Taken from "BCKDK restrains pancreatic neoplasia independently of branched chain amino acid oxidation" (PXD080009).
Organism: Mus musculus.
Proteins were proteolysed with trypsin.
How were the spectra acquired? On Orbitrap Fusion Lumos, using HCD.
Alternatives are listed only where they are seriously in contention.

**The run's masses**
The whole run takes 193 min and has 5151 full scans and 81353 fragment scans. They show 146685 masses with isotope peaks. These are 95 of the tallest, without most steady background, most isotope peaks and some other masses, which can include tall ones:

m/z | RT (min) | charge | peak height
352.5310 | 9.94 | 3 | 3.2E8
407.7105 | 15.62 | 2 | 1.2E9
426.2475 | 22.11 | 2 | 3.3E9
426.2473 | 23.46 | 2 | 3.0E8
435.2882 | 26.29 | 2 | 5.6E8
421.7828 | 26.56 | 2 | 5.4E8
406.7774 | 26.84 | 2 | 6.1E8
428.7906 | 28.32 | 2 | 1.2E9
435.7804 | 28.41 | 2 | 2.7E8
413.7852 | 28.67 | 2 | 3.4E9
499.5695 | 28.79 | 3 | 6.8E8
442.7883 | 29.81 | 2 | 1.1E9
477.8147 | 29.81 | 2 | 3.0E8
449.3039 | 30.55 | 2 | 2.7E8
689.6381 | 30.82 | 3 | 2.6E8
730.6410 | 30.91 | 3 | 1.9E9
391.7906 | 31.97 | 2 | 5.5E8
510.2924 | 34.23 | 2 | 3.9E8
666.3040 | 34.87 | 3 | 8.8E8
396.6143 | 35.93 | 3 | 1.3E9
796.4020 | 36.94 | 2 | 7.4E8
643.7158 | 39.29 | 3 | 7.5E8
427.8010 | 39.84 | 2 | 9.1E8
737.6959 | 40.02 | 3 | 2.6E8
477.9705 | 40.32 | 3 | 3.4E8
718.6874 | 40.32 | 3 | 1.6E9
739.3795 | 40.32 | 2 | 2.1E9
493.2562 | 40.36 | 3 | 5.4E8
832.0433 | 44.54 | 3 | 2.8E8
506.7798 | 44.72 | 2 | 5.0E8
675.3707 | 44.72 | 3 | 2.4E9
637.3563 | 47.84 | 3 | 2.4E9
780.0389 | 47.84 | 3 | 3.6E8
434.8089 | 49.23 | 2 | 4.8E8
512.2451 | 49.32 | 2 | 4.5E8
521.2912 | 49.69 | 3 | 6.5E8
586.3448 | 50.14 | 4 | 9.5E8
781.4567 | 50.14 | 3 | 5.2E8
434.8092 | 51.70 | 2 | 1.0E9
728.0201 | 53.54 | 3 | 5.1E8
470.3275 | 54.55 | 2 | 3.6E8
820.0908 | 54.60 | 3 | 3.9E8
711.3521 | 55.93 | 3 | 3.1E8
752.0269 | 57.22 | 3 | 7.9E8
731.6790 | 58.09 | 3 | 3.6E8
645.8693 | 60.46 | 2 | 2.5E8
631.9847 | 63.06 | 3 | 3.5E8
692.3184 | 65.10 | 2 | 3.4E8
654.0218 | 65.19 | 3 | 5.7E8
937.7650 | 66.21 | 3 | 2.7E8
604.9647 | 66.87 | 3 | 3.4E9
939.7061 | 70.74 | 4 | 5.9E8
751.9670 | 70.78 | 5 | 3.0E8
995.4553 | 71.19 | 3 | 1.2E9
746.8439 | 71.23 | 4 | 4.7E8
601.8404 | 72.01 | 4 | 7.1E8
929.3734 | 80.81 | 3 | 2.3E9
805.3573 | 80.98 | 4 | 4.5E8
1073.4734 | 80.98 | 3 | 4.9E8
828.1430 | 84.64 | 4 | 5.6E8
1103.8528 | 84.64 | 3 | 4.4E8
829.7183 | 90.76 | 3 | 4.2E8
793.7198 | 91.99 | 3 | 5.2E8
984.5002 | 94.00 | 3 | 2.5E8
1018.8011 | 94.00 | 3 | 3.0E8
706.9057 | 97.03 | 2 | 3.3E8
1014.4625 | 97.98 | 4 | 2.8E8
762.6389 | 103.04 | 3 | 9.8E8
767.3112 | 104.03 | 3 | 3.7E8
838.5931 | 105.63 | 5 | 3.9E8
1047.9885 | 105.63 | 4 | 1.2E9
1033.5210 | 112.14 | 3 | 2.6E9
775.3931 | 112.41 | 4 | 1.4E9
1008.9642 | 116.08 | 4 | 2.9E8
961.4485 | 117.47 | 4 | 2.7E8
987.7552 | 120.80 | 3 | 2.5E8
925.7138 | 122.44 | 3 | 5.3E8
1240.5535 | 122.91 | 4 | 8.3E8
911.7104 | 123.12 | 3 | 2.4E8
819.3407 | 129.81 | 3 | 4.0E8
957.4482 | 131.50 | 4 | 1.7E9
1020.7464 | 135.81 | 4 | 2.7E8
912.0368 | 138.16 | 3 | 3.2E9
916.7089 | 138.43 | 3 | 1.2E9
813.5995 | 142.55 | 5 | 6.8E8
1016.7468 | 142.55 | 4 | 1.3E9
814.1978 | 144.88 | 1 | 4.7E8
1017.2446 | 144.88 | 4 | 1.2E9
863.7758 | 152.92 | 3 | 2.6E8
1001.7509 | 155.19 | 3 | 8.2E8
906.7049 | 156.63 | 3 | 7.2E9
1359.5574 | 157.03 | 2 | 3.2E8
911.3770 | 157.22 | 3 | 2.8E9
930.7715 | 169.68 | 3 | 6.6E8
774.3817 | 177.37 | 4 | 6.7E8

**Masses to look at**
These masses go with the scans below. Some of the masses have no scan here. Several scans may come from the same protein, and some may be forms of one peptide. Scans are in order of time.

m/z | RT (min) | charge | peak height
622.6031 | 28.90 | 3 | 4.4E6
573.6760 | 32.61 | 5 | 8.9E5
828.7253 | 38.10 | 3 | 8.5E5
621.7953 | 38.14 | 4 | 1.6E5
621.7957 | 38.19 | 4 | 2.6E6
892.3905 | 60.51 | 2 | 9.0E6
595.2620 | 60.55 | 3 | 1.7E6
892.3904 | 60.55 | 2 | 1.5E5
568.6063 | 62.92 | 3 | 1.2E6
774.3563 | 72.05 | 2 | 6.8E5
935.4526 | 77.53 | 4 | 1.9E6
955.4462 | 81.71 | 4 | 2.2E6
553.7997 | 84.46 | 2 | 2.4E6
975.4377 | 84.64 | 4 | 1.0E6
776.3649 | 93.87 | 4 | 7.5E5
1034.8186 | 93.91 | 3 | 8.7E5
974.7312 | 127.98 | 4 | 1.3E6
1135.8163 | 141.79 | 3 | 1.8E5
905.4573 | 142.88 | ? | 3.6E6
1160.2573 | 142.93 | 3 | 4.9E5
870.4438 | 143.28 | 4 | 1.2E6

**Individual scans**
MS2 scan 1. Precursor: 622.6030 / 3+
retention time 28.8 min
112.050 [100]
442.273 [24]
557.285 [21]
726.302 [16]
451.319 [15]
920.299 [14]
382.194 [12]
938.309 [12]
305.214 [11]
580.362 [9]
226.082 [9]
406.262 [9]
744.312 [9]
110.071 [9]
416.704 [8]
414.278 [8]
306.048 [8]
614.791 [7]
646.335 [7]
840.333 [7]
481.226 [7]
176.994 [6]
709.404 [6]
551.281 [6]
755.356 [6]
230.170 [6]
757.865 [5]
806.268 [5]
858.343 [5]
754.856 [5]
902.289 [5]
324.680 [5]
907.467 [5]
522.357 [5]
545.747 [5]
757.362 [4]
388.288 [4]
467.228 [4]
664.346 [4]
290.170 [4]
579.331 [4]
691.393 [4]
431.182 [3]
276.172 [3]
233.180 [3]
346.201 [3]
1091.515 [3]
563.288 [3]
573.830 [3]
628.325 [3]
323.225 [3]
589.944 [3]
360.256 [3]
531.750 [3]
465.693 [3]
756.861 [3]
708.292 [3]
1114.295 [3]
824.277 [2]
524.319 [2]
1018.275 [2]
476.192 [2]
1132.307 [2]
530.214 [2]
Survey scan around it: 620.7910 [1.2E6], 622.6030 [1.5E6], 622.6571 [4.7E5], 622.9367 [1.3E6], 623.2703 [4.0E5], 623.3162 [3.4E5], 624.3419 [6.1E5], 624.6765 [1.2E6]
Likeliest peptide: [TMTpro]-HHS[Phospho]DS[Phospho]EEEK[TMTpro]
Confidence in the match: 99%
Annotation:
m/z 110.071: imm. H
m/z 290.170: b2++
m/z 305.214: intact tag
m/z 324.680: b3-H3PO4++
m/z 346.201: y3-H2O++
m/z 382.194: b4-H3PO4++
m/z 414.278: a1
m/z 431.182: b4++
m/z 442.273: b1
m/z 451.319: y1
m/z 465.693: b5-H3PO4++
m/z 530.214: b6-H3PO4++
m/z 579.331: b2
m/z 580.362: y2
m/z 589.944: prec-H3PO4+++
m/z 691.393: y3-H2O
m/z 709.404: y3
m/z 907.467: y5-H3PO4

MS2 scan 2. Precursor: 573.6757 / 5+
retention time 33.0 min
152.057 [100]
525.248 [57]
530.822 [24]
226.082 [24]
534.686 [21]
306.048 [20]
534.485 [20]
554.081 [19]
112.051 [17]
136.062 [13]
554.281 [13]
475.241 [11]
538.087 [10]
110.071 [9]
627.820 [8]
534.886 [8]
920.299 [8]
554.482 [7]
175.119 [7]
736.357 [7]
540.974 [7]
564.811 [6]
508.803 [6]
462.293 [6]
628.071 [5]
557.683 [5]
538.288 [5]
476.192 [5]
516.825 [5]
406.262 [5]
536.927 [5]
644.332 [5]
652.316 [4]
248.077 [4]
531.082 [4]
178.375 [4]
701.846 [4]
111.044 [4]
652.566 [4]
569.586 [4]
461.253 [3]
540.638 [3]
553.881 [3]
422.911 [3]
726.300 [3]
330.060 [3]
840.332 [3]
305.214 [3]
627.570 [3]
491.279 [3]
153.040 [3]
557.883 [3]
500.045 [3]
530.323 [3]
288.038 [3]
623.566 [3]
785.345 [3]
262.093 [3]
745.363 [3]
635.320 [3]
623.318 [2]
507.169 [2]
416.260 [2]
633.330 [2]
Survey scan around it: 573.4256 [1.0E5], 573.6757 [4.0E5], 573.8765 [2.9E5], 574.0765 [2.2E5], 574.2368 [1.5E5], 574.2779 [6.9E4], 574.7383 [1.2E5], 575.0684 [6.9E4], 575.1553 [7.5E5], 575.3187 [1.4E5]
Likeliest peptide: [TMTpro]-GEK[TMTpro]HHS[Phospho]DS[Phospho]EEEK[TMTpro]SHR
Confidence in the match: 80%
Lower-ranked matches: [TMTpro]-GEK[TMTpro]HHS[Phospho]DSEEEK[TMTpro]S[Phospho]HR [10%]
Annotation, taking the likeliest candidate:
m/z 110.071: imm. H
m/z 175.119: y1
m/z 305.214: intact tag
m/z 416.260: y4++
m/z 462.293: b3++
m/z 491.279: b2
m/z 530.822: b4++
m/z 554.081: prec-H3PO4^5
m/z 554.281: prec-H3PO4^5 M+1
m/z 554.482: prec-H3PO4^5 M+2
m/z 644.332: y8-H3PO4++
m/z 701.846: y9-H3PO4++
m/z 785.345: y10-H3PO4++

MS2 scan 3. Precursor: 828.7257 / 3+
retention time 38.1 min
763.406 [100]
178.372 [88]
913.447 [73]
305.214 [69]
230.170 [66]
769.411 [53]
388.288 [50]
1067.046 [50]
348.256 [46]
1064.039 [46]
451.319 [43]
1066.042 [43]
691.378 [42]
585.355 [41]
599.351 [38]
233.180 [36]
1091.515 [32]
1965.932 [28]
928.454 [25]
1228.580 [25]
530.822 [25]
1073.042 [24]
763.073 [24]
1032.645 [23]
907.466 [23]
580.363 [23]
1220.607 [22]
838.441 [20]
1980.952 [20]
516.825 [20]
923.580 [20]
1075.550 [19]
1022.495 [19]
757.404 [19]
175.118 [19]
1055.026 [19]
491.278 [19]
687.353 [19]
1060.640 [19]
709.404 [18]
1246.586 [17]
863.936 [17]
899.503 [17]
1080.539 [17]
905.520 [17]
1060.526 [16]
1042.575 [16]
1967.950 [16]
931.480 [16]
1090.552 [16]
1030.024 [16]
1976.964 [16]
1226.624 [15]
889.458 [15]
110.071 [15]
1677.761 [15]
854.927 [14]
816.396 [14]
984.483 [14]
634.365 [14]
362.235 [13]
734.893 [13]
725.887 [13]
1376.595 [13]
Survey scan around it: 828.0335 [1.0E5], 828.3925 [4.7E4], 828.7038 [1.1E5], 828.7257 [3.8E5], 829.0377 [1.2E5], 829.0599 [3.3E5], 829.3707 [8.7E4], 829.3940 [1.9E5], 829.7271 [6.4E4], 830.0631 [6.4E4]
Compared with scan 1, the neutral mass is about 618.37 Da heavier. Shared peaks include scan 1's y1, y2 and y3. Shifted by that mass, divided by the ion's charge: that scan's b1 to 1060.640 (b4 here), b2++ to 599.351 (b5++ here).
Likeliest peptide: [TMTpro]-GEK[TMTpro]HHS[Phospho]DS[Phospho]EEEK[TMTpro]
Confidence in the match: 99%
Annotation:
m/z 110.071: imm. H
m/z 305.214: intact tag
m/z 362.235: b1
m/z 451.319: y1
m/z 491.278: b2
m/z 530.822: b4++
m/z 580.363: y2
m/z 599.351: b5++
m/z 691.378: b7-H3PO4++
m/z 709.404: y3
m/z 838.441: y4
m/z 907.466: y5-H3PO4
m/z 923.580: b3
m/z 1022.495: y6-H3PO4
m/z 1032.645: a4
m/z 1060.640: b4

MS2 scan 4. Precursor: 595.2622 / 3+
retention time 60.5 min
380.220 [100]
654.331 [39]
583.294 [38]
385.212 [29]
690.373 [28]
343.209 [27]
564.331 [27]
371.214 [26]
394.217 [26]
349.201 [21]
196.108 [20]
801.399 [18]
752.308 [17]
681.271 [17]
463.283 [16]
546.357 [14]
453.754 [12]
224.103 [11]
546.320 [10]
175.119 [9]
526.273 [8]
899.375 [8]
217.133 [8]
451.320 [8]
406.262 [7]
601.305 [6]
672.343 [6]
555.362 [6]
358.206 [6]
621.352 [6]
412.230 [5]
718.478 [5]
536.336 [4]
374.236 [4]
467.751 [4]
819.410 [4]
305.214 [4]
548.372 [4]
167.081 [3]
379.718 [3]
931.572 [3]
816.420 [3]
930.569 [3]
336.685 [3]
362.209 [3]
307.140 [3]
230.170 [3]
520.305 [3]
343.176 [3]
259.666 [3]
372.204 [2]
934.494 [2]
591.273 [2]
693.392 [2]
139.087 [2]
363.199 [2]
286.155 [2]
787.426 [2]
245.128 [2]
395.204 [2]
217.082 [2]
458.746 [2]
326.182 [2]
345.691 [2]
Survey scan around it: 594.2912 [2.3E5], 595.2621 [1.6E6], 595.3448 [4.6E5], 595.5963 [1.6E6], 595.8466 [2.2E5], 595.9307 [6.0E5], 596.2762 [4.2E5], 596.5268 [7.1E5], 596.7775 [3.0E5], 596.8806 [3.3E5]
Likeliest peptide: [TMTpro]-TGTGS[Phospho]PFAGNS[Phospho]PAR
Confidence in the match: 99%
Annotation:
m/z 175.119: y1
m/z 217.133: int(PF-CO)
m/z 245.128: int(PF)
m/z 305.214: intact tag
m/z 326.182: y3-NH3
m/z 343.209: y3
m/z 406.262: b1
m/z 412.230: y4-H3PO4
m/z 463.283: b2
m/z 526.273: y5-H3PO4
m/z 536.336: a3
m/z 546.320: b3-H2O
m/z 564.331: b3
m/z 583.294: y6-H3PO4
m/z 621.352: b4
m/z 654.331: y7-H3PO4
m/z 681.271: y6
m/z 690.373: b5-H3PO4
m/z 752.308: y7
m/z 787.426: b6-H3PO4
m/z 801.399: y8-H3PO4
m/z 899.375: y8
m/z 934.494: b7-H3PO4

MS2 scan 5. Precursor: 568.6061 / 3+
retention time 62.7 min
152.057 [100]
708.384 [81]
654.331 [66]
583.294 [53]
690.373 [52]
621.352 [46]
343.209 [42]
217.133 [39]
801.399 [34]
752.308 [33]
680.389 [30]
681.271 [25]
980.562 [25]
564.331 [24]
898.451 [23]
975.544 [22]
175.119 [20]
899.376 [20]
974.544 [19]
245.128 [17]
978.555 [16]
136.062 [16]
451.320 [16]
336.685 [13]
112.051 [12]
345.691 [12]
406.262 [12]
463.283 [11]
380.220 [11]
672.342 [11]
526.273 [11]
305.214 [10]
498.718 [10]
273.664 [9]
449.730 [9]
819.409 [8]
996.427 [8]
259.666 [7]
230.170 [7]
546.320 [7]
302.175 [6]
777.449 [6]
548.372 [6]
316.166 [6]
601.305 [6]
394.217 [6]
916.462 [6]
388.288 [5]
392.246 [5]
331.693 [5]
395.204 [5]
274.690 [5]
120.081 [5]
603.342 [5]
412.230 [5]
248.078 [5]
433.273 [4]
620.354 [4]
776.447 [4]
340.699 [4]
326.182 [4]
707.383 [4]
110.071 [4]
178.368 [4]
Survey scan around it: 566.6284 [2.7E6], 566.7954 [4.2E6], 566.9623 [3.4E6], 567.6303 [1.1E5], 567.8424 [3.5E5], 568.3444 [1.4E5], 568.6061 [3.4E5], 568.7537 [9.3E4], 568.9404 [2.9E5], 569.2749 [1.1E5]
Against scan 4, the neutral mass is about 79.97 Da lighter. The peaks in common include scan 4's b2, b3, b4, y1, y3, y6, y7 and y8.
Likeliest peptide: [TMTpro]-TGTGSPFAGNS[Phospho]PAR
Confidence in the match: 99%
Annotation:
m/z 120.081: imm. F
m/z 175.119: y1
m/z 217.133: int(PF-CO)
m/z 245.128: int(PF)
m/z 305.214: intact tag
m/z 316.166: int(PFA)
m/z 326.182: y3-NH3
m/z 343.209: y3
m/z 406.262: b1
m/z 412.230: y4-H3PO4
m/z 449.730: y9-H3PO4++
m/z 463.283: b2
m/z 498.718: y9++
m/z 526.273: y5-H3PO4
m/z 546.320: b3-H2O
m/z 564.331: b3
m/z 583.294: y6-H3PO4
m/z 603.342: b4-H2O
m/z 621.352: b4
m/z 654.331: y7-H3PO4
m/z 680.389: a5
m/z 681.271: y6
m/z 690.373: b5-H2O
m/z 708.384: b5
m/z 752.308: y7
m/z 801.399: y8-H3PO4
m/z 898.451: y9-H3PO4
m/z 899.376: y8
m/z 996.427: y9

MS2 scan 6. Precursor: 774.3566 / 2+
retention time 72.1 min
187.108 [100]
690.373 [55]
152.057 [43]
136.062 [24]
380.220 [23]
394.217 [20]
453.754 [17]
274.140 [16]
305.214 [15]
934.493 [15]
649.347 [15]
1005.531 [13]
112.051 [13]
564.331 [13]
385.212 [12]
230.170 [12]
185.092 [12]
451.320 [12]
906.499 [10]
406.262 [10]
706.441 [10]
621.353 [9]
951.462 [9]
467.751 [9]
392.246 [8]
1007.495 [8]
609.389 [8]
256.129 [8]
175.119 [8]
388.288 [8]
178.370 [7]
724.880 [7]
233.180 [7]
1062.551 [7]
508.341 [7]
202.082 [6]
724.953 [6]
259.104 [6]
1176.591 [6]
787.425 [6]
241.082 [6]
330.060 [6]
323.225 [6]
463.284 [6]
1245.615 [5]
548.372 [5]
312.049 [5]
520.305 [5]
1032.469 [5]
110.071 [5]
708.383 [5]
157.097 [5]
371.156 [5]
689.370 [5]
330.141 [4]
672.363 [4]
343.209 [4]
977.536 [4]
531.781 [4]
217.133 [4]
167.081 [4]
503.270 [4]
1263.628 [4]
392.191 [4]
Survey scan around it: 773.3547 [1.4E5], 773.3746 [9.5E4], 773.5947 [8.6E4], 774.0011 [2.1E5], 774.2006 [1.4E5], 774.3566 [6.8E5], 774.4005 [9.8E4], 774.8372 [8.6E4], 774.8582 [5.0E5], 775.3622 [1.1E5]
Relative to scan 5, this peptide measures about 156.10 Da lighter. Recurring here: scan 5's b1, b2, b3 and b4. Shifted by that mass: scan 5's y3 to 187.108 (y2 here).
Likeliest peptide: [TMTpro]-TGTGS[Phospho]PFAGNSPA
Confidence in the match: 99%
Annotation:
m/z 187.108: y2
m/z 256.129: y3-H2O
m/z 259.104: int(GNS)
m/z 274.140: y3
m/z 305.214: intact tag
m/z 330.141: int(AGNS)
m/z 371.156: y4-NH3
m/z 406.262: b1
m/z 463.284: b2
m/z 564.331: b3
m/z 621.353: b4
m/z 690.373: b5-H3PO4
m/z 787.425: b6-H3PO4
m/z 934.493: b7-H3PO4
m/z 1005.531: b8-H3PO4
m/z 1032.469: b7
m/z 1062.551: b9-H3PO4
m/z 1176.591: b10-H3PO4
m/z 1263.628: b11-H3PO4

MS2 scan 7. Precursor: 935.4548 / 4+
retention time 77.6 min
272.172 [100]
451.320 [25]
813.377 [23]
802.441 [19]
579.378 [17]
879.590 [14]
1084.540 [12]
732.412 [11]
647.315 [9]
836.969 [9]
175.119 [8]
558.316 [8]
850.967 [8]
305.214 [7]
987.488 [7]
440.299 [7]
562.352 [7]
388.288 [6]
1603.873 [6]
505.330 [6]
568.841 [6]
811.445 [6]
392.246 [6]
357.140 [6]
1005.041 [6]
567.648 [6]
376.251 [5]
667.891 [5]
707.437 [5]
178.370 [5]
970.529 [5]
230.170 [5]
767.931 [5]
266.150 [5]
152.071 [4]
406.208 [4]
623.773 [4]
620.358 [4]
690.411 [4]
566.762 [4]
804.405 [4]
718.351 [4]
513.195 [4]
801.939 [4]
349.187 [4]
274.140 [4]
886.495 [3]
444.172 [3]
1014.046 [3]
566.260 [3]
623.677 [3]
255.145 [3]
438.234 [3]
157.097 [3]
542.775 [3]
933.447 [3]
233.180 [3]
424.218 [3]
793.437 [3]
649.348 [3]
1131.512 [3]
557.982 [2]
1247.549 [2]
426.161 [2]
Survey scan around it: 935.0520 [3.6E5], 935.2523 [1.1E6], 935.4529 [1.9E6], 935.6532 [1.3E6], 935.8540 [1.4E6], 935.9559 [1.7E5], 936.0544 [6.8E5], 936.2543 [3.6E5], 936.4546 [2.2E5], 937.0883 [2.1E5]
Likeliest peptide: [TMTpro]-AAK[TMTpro]PC[Carbamidomethyl]PTEAS[Phospho]PPAASPSGDSSPPATAPYDPR
Confidence in the match: 98%
Annotation:
m/z 175.119: y1
m/z 255.145: y2-NH3
m/z 266.150: int(PPA)
m/z 272.172: y2
m/z 305.214: intact tag
m/z 357.140: int(PSGD)
m/z 376.251: b1
m/z 424.218: int(PPAAS)
m/z 438.234: int(PPATA)
m/z 440.299: b3++
m/z 444.172: int(PSGDS)
m/z 542.775: y10++
m/z 568.841: b5++
m/z 647.315: y5
m/z 667.891: b7++
m/z 718.351: y6
m/z 732.412: b8++
m/z 767.931: b9++
m/z 802.441: b10-H3PO4++
m/z 850.967: b11-H3PO4++
m/z 879.590: b3
m/z 970.529: b14-H3PO4++
m/z 987.488: y9
m/z 1014.046: b15-H3PO4++
m/z 1084.540: y10
m/z 1603.873: b10-H3PO4

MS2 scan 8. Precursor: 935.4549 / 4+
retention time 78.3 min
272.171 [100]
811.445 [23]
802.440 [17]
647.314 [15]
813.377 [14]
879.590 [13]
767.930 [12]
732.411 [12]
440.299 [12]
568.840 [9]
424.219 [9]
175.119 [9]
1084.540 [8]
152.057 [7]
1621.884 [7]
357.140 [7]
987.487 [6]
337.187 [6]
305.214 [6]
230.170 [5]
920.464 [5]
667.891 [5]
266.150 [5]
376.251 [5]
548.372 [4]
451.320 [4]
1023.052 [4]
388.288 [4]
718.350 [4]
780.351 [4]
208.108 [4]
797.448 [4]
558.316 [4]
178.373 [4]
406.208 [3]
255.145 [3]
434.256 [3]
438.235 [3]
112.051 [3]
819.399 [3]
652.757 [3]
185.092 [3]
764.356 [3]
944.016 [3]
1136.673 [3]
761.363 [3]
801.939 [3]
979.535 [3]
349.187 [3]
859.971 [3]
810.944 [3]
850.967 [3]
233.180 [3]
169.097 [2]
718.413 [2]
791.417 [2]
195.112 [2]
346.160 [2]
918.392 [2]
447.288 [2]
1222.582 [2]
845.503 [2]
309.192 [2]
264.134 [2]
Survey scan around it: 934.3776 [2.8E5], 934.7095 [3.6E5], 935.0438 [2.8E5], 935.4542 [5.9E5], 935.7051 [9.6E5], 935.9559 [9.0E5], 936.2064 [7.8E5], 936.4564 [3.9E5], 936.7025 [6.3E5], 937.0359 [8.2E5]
The same precursor as scan 7. A modification may sit on another residue here, which would move the fragments between the two sites. Shared peaks include scan 7's b8++, b9++, y1, y2, y5, y6, y9 and y10.
Likeliest peptide: [TMTpro]-AAK[TMTpro]PC[Carbamidomethyl]PTEASPPAASPSGDSS[Phospho]PPATAPYDPR
Confidence in the match: 65%
Lower-ranked matches: [TMTpro]-AAK[TMTpro]PC[Carbamidomethyl]PTEASPPAASPSGDS[Phospho]SPPATAPYDPR [15%]; [TMTpro]-AAK[TMTpro]PC[Carbamidomethyl]PTEASPPAASPS[Phospho]GDSSPPATAPYDPR [15%]; [TMTpro]-AAK[TMTpro]PC[Carbamidomethyl]PTEASPPAAS[Phospho]PSGDSSPPATAPYDPR [5%]
Annotation, taking the likeliest candidate:
m/z 169.097: int(PA)
m/z 175.119: y1
m/z 185.092: int(SP)
m/z 195.112: int(PP)
m/z 255.145: y2-NH3
m/z 266.150: int(PPA)
m/z 272.171: y2
m/z 305.214: intact tag
m/z 337.187: int(PPAA)
m/z 357.140: int(PSGD)
m/z 376.251: b1
m/z 424.219: int(PPAAS)
m/z 438.235: int(PPATA)
m/z 440.299: b3++
m/z 447.288: b2
m/z 568.840: b5++
m/z 647.314: y5
m/z 667.891: b7++
m/z 718.350: y6
m/z 732.411: b8++
m/z 767.930: b9++
m/z 802.440: b10-H2O++
m/z 811.445: b10++
m/z 819.399: y7
m/z 850.967: b11-H2O++
m/z 859.971: b11++
m/z 879.590: b3
m/z 944.016: b13++
m/z 979.535: b14++
m/z 987.487: y9
m/z 1023.052: b15++
m/z 1084.540: y10
m/z 1136.673: b5
m/z 1621.884: b10

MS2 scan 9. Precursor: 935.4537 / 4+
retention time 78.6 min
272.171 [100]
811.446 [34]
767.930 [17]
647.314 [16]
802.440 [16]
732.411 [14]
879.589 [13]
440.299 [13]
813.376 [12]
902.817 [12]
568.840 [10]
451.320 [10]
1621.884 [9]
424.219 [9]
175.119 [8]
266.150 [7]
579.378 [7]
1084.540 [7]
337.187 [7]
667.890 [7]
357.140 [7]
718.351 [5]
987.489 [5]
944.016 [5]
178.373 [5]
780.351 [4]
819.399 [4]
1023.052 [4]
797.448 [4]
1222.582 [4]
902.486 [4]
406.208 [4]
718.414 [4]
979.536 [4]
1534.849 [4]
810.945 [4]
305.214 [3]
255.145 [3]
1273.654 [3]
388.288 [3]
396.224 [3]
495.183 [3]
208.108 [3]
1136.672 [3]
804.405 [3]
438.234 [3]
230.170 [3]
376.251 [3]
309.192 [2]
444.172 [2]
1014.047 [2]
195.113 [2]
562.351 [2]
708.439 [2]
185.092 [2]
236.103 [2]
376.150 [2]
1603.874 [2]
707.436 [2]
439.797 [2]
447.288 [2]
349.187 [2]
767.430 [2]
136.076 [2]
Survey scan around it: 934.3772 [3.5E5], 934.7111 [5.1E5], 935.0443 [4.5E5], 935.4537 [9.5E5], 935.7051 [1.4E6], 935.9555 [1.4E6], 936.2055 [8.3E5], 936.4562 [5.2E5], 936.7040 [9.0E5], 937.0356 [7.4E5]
The same precursor as scan 7. A modification may sit on another residue here, which would move the fragments between the two sites. Shared peaks include that scan's b8++, b9++, y1, y2, y5, y6, y9 and y10.
Likeliest peptide: [TMTpro]-AAK[TMTpro]PC[Carbamidomethyl]PTEASPPAASPSGDSS[Phospho]PPATAPYDPR
Confidence in the match: 50%
Lower-ranked matches: [TMTpro]-AAK[TMTpro]PC[Carbamidomethyl]PTEASPPAAS[Phospho]PSGDSSPPATAPYDPR [20%]; [TMTpro]-AAK[TMTpro]PC[Carbamidomethyl]PTEASPPAASPSGDS[Phospho]SPPATAPYDPR [15%]; [TMTpro]-AAK[TMTpro]PC[Carbamidomethyl]PTEASPPAASPS[Phospho]GDSSPPATAPYDPR [10%]
Annotation, taking the likeliest candidate:
m/z 136.076: imm. Y
m/z 175.119: y1
m/z 185.092: int(SP)
m/z 195.113: int(PP)
m/z 255.145: y2-NH3
m/z 266.150: int(PPA)
m/z 272.171: y2
m/z 305.214: intact tag
m/z 337.187: int(PPAA)
m/z 357.140: int(PSGD)
m/z 376.150: int(PYD)
m/z 376.251: b1
m/z 424.219: int(PPAAS)
m/z 438.234: int(PPATA)
m/z 440.299: b3++
m/z 444.172: int(PSGDS)
m/z 447.288: b2
m/z 568.840: b5++
m/z 647.314: y5
m/z 667.890: b7++
m/z 718.351: y6
m/z 732.411: b8++
m/z 767.930: b9++
m/z 802.440: b10-H2O++
m/z 811.446: b10++
m/z 819.399: y7
m/z 879.589: b3
m/z 944.016: b13++
m/z 979.536: b14++
m/z 987.489: y9
m/z 1014.047: b15-H2O++
m/z 1023.052: b15++
m/z 1084.540: y10
m/z 1136.672: b5
m/z 1534.849: b9
m/z 1603.874: b10-H2O
m/z 1621.884: b10

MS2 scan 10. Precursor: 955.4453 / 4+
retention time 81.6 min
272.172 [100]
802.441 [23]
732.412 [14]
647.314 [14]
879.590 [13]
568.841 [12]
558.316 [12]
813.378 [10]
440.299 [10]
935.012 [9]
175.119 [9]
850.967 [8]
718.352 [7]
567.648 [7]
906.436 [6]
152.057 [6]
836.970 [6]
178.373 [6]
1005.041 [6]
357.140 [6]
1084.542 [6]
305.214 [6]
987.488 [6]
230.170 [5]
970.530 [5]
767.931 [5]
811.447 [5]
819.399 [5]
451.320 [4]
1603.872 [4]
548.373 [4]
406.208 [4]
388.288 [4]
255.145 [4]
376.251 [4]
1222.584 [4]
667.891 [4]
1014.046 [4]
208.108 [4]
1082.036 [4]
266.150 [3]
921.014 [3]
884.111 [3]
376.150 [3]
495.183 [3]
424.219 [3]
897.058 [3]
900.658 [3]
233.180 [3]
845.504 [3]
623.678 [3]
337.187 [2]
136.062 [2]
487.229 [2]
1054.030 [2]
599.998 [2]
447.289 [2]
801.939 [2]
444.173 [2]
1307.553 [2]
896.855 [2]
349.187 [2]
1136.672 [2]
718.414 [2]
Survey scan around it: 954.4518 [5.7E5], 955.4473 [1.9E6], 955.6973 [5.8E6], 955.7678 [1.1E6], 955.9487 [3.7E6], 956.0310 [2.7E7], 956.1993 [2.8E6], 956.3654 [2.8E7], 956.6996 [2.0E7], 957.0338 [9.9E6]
Likeliest peptide: [TMTpro]-AAK[TMTpro]PC[Carbamidomethyl]PTEAS[Phospho]PPAASPSGDSS[Phospho]PPATAPYDPR
Confidence in the match: 50%
Lower-ranked matches: [TMTpro]-AAK[TMTpro]PC[Carbamidomethyl]PTEAS[Phospho]PPAAS[Phospho]PSGDSSPPATAPYDPR [30%]; [TMTpro]-AAK[TMTpro]PC[Carbamidomethyl]PTEAS[Phospho]PPAASPSGDS[Phospho]SPPATAPYDPR [10%]; [TMTpro]-AAK[TMTpro]PC[Carbamidomethyl]PTEAS[Phospho]PPAASPS[Phospho]GDSSPPATAPYDPR [10%]
Annotation, taking the likeliest candidate:
m/z 175.119: y1
m/z 255.145: y2-NH3
m/z 266.150: int(PPA)
m/z 272.172: y2
m/z 305.214: intact tag
m/z 337.187: int(PPAA)
m/z 357.140: int(PSGD)
m/z 376.150: int(PYD)
m/z 376.251: b1
m/z 424.219: int(PPAAS)
m/z 440.299: b3++
m/z 444.173: int(PSGDS)
m/z 447.289: b2
m/z 568.841: b5++
m/z 647.314: y5
m/z 667.891: b7++
m/z 718.352: y6
m/z 732.412: b8++
m/z 767.931: b9++
m/z 802.441: b10-H3PO4++
m/z 819.399: y7
m/z 850.967: b11-H3PO4++
m/z 879.590: b3
m/z 935.012: b13-H3PO4++
m/z 970.530: b14-H3PO4++
m/z 987.488: y9
m/z 1014.046: b15-H3PO4++
m/z 1054.030: b15-H2O++
m/z 1084.542: y10
m/z 1136.672: b5
m/z 1603.872: b10-H3PO4

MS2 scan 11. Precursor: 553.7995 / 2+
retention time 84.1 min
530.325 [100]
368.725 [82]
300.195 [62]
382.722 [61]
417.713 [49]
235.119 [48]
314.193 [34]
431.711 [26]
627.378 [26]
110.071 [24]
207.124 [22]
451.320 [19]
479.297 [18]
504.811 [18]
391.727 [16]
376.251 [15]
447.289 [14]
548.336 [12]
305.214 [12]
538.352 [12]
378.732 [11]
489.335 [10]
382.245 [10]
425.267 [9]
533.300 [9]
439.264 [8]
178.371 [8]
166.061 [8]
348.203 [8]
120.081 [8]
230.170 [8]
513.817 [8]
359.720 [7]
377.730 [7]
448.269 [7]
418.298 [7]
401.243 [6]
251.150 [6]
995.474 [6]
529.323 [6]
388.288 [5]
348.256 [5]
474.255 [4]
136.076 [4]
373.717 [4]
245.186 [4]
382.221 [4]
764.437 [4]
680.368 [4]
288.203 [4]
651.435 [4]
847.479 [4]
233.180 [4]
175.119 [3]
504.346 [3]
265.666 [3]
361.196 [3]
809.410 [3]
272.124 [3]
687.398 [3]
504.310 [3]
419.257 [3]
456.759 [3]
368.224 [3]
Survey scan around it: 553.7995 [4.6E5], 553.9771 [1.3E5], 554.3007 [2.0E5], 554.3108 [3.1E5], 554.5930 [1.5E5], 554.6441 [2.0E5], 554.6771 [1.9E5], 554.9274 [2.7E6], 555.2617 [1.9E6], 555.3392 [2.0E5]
Likeliest peptide: [TMTpro]-AAT[Phospho]PHLL
Confidence in the match: 99%
Annotation:
m/z 110.071: imm. H
m/z 245.186: y2
m/z 305.214: intact tag
m/z 348.203: int(PHL)
m/z 348.256: a1
m/z 376.251: b1
m/z 382.245: y3
m/z 382.722: b5-H3PO4++
m/z 431.711: b5++
m/z 439.264: b6-H3PO4++
m/z 447.289: b2
m/z 479.297: y4
m/z 504.811: prec-H3PO4++
m/z 530.325: b3-H3PO4
m/z 627.378: b4-H3PO4
m/z 764.437: b5-H3PO4

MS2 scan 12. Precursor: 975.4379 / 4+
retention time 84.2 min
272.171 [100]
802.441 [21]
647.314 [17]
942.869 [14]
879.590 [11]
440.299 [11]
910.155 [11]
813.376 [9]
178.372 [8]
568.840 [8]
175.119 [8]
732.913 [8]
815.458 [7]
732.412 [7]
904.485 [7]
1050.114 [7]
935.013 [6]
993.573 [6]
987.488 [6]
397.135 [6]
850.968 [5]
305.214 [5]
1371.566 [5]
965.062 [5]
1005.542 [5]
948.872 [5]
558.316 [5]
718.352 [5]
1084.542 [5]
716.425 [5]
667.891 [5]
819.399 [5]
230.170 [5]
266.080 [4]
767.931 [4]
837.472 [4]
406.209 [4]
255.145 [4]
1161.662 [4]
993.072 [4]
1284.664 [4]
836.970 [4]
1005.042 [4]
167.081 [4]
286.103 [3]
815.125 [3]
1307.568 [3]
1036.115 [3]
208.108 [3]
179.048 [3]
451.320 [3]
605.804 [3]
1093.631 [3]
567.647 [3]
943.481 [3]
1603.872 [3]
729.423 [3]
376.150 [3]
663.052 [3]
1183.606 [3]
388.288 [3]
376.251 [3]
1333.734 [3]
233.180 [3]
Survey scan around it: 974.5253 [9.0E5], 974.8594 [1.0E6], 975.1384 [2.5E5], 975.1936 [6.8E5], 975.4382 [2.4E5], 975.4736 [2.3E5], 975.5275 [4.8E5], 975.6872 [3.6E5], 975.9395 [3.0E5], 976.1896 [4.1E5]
Likeliest peptide: [TMTpro]-AAK[TMTpro]PC[Carbamidomethyl]PTEAS[Phospho]PPAAS[Phospho]PSGDSS[Phospho]PPATAPYDPR
Confidence in the match: 45%
Lower-ranked matches: [TMTpro]-AAK[TMTpro]PC[Carbamidomethyl]PTEAS[Phospho]PPAASPSGDS[Phospho]S[Phospho]PPATAPYDPR [15%]; [TMTpro]-AAK[TMTpro]PC[Carbamidomethyl]PTEAS[Phospho]PPAASPS[Phospho]GDSS[Phospho]PPATAPYDPR [10%]; [TMTpro]-AAK[TMTpro]PC[Carbamidomethyl]PTEAS[Phospho]PPAAS[Phospho]PSGDS[Phospho]SPPATAPYDPR [10%]
Annotation, taking the likeliest candidate:
m/z 175.119: y1
m/z 255.145: y2-NH3
m/z 272.171: y2
m/z 305.214: intact tag
m/z 376.150: int(PYD)
m/z 376.251: b1
m/z 440.299: b3++
m/z 568.840: b5++
m/z 647.314: y5
m/z 667.891: b7++
m/z 718.352: y6
m/z 732.412: b8++
m/z 732.913: b8++ M+1
m/z 767.931: b9++
m/z 802.441: b10-H3PO4++
m/z 819.399: y7
m/z 850.968: b11-H3PO4++
m/z 879.590: b3
m/z 935.013: b13-H3PO4++
m/z 987.488: y9
m/z 1084.542: y10
m/z 1603.872: b10-H3PO4

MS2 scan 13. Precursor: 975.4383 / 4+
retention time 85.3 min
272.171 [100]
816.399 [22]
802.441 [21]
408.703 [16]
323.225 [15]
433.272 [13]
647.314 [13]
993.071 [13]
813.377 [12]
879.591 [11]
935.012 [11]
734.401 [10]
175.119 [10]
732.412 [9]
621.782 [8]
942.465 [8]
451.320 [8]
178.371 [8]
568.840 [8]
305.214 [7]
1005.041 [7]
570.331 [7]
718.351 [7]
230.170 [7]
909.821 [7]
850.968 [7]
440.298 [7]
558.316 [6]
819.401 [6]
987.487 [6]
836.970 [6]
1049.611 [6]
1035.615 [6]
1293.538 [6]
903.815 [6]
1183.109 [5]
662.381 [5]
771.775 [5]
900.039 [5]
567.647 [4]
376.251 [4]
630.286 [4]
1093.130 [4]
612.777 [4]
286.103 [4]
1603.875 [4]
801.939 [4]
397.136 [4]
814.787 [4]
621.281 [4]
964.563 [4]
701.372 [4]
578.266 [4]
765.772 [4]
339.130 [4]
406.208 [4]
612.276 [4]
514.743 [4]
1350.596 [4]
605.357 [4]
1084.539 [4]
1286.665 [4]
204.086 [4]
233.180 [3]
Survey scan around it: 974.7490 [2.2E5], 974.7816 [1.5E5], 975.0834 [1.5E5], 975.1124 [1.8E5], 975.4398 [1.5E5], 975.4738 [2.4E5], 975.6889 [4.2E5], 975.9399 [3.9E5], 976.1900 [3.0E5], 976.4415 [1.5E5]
Likeliest peptide: [TMTpro]-AAK[TMTpro]PC[Carbamidomethyl]PTEAS[Phospho]PPAAS[Phospho]PSGDSS[Phospho]PPATAPYDPR
Confidence in the match: 35%
Lower-ranked matches: [TMTpro]-AAK[TMTpro]PC[Carbamidomethyl]PTEAS[Phospho]PPAASPSGDS[Phospho]S[Phospho]PPATAPYDPR [15%]; [TMTpro]-AAK[TMTpro]PC[Carbamidomethyl]PTEAS[Phospho]PPAAS[Phospho]PSGDS[Phospho]SPPATAPYDPR [10%]; [TMTpro]-AAK[TMTpro]PC[Carbamidomethyl]PTEAS[Phospho]PPAAS[Phospho]PS[Phospho]GDSSPPATAPYDPR [10%]
Annotation, taking the likeliest candidate:
m/z 175.119: y1
m/z 272.171: y2
m/z 305.214: intact tag
m/z 376.251: b1
m/z 440.298: b3++
m/z 568.840: b5++
m/z 630.286: y5-NH3
m/z 647.314: y5
m/z 718.351: y6
m/z 732.412: b8++
m/z 802.441: b10-H3PO4++
m/z 819.401: y7
m/z 850.968: b11-H3PO4++
m/z 879.591: b3
m/z 935.012: b13-H3PO4++
m/z 987.487: y9
m/z 1084.539: y10
m/z 1603.875: b10-H3PO4

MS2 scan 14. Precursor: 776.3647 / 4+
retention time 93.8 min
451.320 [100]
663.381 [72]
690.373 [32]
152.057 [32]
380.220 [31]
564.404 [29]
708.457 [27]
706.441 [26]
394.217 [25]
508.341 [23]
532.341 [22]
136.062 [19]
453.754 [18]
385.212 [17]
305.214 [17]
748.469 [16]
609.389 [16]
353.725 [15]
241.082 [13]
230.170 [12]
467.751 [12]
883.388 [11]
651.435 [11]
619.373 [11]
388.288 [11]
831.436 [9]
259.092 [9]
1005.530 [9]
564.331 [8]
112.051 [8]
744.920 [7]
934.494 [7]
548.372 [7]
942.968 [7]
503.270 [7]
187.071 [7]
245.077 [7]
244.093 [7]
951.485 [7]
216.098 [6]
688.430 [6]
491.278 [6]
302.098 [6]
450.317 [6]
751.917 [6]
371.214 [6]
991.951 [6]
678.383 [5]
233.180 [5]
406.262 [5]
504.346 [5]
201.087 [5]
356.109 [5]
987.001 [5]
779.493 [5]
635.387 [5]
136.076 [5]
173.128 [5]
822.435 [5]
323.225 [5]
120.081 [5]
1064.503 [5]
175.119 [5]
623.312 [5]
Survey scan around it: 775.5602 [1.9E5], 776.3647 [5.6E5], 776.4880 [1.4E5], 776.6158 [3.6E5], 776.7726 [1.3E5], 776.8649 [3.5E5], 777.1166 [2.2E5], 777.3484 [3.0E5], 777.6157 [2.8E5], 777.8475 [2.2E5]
Likeliest peptide: [TMTpro]-TGTGS[Phospho]PFAGNS[Phospho]PAREGEQDAGSLK[TMTpro]
Confidence in the match: 98%
Annotation:
m/z 120.081: imm. F
m/z 216.098: int(GTG)
m/z 244.093: int(DAG)
m/z 305.214: intact tag
m/z 406.262: b1
m/z 451.320: y1
m/z 564.331: b3
m/z 564.404: y2
m/z 651.435: y3
m/z 690.373: b5-H3PO4
m/z 708.457: y4
m/z 779.493: y5
m/z 822.435: y13-H2O++
m/z 831.436: y13++
m/z 883.388: b14++
m/z 934.494: b7-H3PO4
m/z 951.485: y16-H3PO4++
m/z 987.001: y17-H3PO4++
m/z 991.951: b17-H3PO4++
m/z 1005.530: b8-H3PO4

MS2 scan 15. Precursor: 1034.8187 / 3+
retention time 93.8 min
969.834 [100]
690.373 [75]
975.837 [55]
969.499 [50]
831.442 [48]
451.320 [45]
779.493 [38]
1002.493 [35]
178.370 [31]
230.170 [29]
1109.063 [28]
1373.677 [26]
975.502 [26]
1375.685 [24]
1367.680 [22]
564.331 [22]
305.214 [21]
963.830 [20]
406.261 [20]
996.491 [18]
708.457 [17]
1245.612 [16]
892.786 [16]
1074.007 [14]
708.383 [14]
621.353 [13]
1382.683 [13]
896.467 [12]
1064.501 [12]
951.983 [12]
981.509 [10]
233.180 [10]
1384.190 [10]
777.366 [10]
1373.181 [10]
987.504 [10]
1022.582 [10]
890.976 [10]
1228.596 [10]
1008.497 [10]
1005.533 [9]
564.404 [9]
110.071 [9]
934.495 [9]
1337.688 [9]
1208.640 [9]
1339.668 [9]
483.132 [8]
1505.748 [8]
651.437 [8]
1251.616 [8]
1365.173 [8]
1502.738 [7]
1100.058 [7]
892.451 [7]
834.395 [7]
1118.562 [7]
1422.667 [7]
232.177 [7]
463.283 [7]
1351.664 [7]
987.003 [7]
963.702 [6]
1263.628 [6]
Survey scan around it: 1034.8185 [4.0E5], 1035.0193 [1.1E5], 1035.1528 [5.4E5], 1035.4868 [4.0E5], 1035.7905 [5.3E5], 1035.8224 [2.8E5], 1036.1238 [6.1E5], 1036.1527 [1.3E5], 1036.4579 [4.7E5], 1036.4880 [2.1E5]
The same neutral mass as scan 14, in a different charge state and at about the same time. Shared peaks include that scan's b1, b3, y1, y2, y3, y4, y5 and y13++.
Likeliest peptide: [TMTpro]-TGTGS[Phospho]PFAGNS[Phospho]PAREGEQDAGSLK[TMTpro]
Confidence in the match: 99%
Annotation:
m/z 305.214: intact tag
m/z 406.261: b1
m/z 451.320: y1
m/z 463.283: b2
m/z 564.331: b3
m/z 564.404: y2
m/z 621.353: b4
m/z 651.437: y3
m/z 690.373: b5-H3PO4
m/z 708.457: y4
m/z 779.493: y5
m/z 831.442: y13++
m/z 834.395: b14-H3PO4++
m/z 934.495: b7-H3PO4
m/z 987.003: y17-H3PO4++
m/z 987.504: y17-H3PO4++ M+1
m/z 1005.533: b8-H3PO4
m/z 1022.582: y7
m/z 1109.063: y19-H3PO4++
m/z 1208.640: y9
m/z 1337.688: y10

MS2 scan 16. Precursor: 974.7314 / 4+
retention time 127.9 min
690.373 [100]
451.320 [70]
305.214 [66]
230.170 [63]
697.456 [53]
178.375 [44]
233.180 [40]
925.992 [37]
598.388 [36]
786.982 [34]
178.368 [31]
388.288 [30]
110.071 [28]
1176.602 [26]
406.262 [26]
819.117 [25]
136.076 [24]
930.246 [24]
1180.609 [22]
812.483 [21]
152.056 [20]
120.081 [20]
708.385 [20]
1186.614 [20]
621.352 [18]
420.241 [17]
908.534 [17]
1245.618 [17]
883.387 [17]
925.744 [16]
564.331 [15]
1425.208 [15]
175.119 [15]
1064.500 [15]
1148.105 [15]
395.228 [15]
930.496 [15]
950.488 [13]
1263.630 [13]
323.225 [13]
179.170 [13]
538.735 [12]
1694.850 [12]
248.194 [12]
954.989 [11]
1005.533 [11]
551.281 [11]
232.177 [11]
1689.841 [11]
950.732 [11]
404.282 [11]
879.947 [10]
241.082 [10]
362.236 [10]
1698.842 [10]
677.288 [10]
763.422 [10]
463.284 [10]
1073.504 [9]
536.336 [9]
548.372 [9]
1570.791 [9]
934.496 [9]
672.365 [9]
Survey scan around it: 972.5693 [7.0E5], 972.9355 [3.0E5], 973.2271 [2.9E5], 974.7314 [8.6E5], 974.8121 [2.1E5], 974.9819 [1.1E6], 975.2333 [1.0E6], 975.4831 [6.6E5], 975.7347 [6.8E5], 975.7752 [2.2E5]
Against scan 15, this peptide measures about 793.46 Da heavier. Recurring here: scan 15's b1, b2, b3, b4 and y1.
Likeliest peptide: [TMTpro]-TGTGS[Phospho]PFAGNS[Phospho]PAREGEQDAGSLK[TMTpro]DVFK[TMTpro]
Confidence in the match: 80%
Lower-ranked matches: [TMTpro]-TGTGS[Phospho]PFAGNSPAREGEQDAGS[Phospho]LK[TMTpro]DVFK[TMTpro] [15%]
Annotation, taking the likeliest candidate:
m/z 120.081: imm. F
m/z 305.214: intact tag
m/z 406.262: b1
m/z 451.320: y1
m/z 463.284: b2
m/z 536.336: a3
m/z 564.331: b3
m/z 598.388: y2
m/z 621.352: b4
m/z 690.373: b5-H3PO4
m/z 697.456: y3
m/z 786.982: y9++
m/z 812.483: y4
m/z 819.117: y17+++
m/z 883.387: b14++
m/z 908.534: y11++
m/z 934.496: b7-H3PO4
m/z 1005.533: b8-H3PO4
m/z 1176.602: b10-H3PO4

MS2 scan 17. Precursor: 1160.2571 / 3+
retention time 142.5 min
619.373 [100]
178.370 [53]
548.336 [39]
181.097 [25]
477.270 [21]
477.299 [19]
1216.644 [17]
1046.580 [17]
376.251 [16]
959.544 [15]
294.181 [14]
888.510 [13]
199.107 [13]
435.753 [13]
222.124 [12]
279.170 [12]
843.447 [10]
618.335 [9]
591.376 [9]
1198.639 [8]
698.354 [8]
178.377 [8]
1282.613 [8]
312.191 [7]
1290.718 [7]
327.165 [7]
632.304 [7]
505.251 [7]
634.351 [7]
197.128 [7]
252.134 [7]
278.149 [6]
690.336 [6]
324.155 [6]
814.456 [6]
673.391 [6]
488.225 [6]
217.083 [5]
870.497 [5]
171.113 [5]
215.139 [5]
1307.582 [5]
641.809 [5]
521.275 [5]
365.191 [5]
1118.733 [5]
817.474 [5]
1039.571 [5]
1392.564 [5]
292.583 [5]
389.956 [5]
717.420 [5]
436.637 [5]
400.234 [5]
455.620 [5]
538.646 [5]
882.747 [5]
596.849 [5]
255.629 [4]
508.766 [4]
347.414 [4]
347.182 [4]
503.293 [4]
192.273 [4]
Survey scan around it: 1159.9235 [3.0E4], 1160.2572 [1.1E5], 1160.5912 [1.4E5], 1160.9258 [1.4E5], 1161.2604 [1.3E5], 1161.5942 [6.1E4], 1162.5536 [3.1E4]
Likeliest peptide: [TMTpro]-ATAAPTAASST[Phospho]PPPEGATPQPGVHNLPVPTLF
Confidence in the match: 50%
Lower-ranked matches: [TMTpro]-ATAAPTAASS[Phospho]TPPPEGATPQPGVHNLPVPTLF [25%]; [TMTpro]-ATAAPTAASSTPPPEGAT[Phospho]PQPGVHNLPVPTLF [15%]
Annotation, taking the likeliest candidate:
m/z 171.113: int(PT-CO)
m/z 181.097: int(PT-H2O)
m/z 197.128: int(PV)
m/z 199.107: int(PT)
m/z 215.139: int(TL)
m/z 279.170: y2
m/z 294.181: int(PVP)
m/z 312.191: int(PTL)
m/z 324.155: int(PPE)
m/z 327.165: int(TPQ)
m/z 365.191: int(HNL)
m/z 376.251: b1
m/z 477.270: y4
m/z 477.299: b2
m/z 505.251: int(PGVHN)
m/z 548.336: b3
m/z 591.376: a4
m/z 618.335: int(PGVHNL)
m/z 619.373: b4
m/z 673.391: y6
m/z 817.474: b6
m/z 870.497: b7-H2O
m/z 888.510: b7
m/z 959.544: b8
m/z 1046.580: b9
m/z 1216.644: b11-H3PO4
m/z 1290.718: y12

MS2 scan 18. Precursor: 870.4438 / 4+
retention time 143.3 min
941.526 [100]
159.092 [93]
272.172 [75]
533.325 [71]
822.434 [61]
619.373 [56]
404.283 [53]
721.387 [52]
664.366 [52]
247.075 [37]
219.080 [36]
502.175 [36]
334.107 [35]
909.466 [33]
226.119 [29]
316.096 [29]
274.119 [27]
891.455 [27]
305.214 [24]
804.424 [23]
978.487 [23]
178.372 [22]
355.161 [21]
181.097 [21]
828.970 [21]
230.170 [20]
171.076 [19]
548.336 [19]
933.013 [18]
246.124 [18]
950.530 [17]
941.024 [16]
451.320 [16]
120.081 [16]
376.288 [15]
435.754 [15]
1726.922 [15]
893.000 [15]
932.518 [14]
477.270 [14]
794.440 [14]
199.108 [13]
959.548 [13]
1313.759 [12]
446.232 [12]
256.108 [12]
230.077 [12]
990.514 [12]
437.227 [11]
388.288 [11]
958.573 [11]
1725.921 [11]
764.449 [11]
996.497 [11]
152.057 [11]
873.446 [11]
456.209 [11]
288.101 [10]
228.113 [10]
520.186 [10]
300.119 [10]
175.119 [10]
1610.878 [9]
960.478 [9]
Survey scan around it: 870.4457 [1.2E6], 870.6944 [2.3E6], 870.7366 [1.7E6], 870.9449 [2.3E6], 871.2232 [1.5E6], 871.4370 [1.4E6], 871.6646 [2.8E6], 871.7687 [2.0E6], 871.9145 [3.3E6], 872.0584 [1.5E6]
Likeliest peptide: [TMTpro]-ATAAPT[Phospho]AASSTPPPEGATPQPGVHNLPVPTLF
Confidence in the match: 40%
Lower-ranked matches: [TMTpro]-ATAAPTAAS[Phospho]STPPPEGATPQPGVHNLPVPTLF [5%]; [TMTpro]-ATAAPTAASST[Phospho]PPPEGATPQPGVHNLPVPTLF [5%]
Annotation, taking the likeliest candidate:
m/z 120.081: imm. F
m/z 305.214: intact tag
m/z 477.270: y4
m/z 548.336: b3
m/z 619.373: b4
m/z 941.526: b8-H3PO4
m/z 1726.922: y17-H2O

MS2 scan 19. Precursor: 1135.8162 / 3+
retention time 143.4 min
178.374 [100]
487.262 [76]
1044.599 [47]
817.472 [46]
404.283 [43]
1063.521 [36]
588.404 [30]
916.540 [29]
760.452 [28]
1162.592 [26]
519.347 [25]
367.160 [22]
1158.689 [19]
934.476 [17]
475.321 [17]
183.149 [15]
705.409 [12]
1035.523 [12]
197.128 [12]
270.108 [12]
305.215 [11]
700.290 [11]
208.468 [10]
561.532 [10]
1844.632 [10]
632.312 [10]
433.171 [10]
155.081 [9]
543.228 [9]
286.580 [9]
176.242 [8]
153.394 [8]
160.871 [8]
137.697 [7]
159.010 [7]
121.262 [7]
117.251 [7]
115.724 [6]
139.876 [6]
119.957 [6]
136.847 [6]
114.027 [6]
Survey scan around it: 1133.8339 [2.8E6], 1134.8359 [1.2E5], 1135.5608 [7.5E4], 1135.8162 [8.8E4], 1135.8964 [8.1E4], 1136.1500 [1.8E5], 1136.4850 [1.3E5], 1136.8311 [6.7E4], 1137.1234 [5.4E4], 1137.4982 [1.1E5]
Likeliest peptide: not identified

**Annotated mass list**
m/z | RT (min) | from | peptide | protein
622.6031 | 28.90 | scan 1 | [TMTpro]-HHS[Phospho]DS[Phospho]EEEK[TMTpro] | Zc3h4
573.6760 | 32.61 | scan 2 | [TMTpro]-GEK[TMTpro]HHS[Phospho]DS[Phospho]EEEK[TMTpro]SHR (site uncertain) | Zc3h4
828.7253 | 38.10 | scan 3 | [TMTpro]-GEK[TMTpro]HHS[Phospho]DS[Phospho]EEEK[TMTpro] | Zc3h4
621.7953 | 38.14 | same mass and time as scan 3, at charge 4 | [TMTpro]-GEK[TMTpro]HHS[Phospho]DS[Phospho]EEEK[TMTpro] | Zc3h4
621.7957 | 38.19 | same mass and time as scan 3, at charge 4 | [TMTpro]-GEK[TMTpro]HHS[Phospho]DS[Phospho]EEEK[TMTpro] | Zc3h4
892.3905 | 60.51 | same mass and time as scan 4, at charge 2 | [TMTpro]-TGTGS[Phospho]PFAGNS[Phospho]PAR | Zc3h4
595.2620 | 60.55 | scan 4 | [TMTpro]-TGTGS[Phospho]PFAGNS[Phospho]PAR | Zc3h4
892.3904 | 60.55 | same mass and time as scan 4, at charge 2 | [TMTpro]-TGTGS[Phospho]PFAGNS[Phospho]PAR | Zc3h4
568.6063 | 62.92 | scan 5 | [TMTpro]-TGTGSPFAGNS[Phospho]PAR | Zc3h4
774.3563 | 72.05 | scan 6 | [TMTpro]-TGTGS[Phospho]PFAGNSPA | Zc3h4
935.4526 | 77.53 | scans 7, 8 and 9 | [TMTpro]-AAK[TMTpro]PC[Carbamidomethyl]PTEAS[Phospho]PPAASPSGDSSPPATAPYDPR | Zc3h4
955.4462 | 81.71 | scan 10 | [TMTpro]-AAK[TMTpro]PC[Carbamidomethyl]PTEAS[Phospho]PPAASPSGDSS[Phospho]PPATAPYDPR (site uncertain) | Zc3h4
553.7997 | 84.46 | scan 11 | [TMTpro]-AAT[Phospho]PHLL | Zc3h4
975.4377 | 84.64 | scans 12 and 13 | [TMTpro]-AAK[TMTpro]PC[Carbamidomethyl]PTEAS[Phospho]PPAAS[Phospho]PSGDSS[Phospho]PPATAPYDPR (site uncertain) | Zc3h4
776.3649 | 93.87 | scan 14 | [TMTpro]-TGTGS[Phospho]PFAGNS[Phospho]PAREGEQDAGSLK[TMTpro] | Zc3h4
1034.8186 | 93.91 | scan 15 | [TMTpro]-TGTGS[Phospho]PFAGNS[Phospho]PAREGEQDAGSLK[TMTpro] | Zc3h4
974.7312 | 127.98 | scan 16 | [TMTpro]-TGTGS[Phospho]PFAGNS[Phospho]PAREGEQDAGSLK[TMTpro]DVFK[TMTpro] (site uncertain) | Zc3h4
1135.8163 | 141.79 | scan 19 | not assigned | -
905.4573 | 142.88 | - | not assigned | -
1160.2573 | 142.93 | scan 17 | [TMTpro]-ATAAPTAASST[Phospho]PPPEGATPQPGVHNLPVPTLF (site uncertain) | Zc3h4
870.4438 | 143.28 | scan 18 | [TMTpro]-ATAAPT[Phospho]AASSTPPPEGATPQPGVHNLPVPTLF (only a guess) | Zc3h4, if the peptide is right

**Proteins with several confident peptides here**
- Scans 1, 2, 3, 4, 5, 6, 7, 8, 9, 10, 11, 12, 14, 15, 16 and 17: 10 peptides of Zinc finger CCCH domain-containing protein 4 (Zc3h4, Q6ZPZ3). These scans cover residues 38-44, 87-101, 1095-1125, 1226-1257 and 1266-1293 of its 1304 residues. Scans 13 and 18 may belong here too.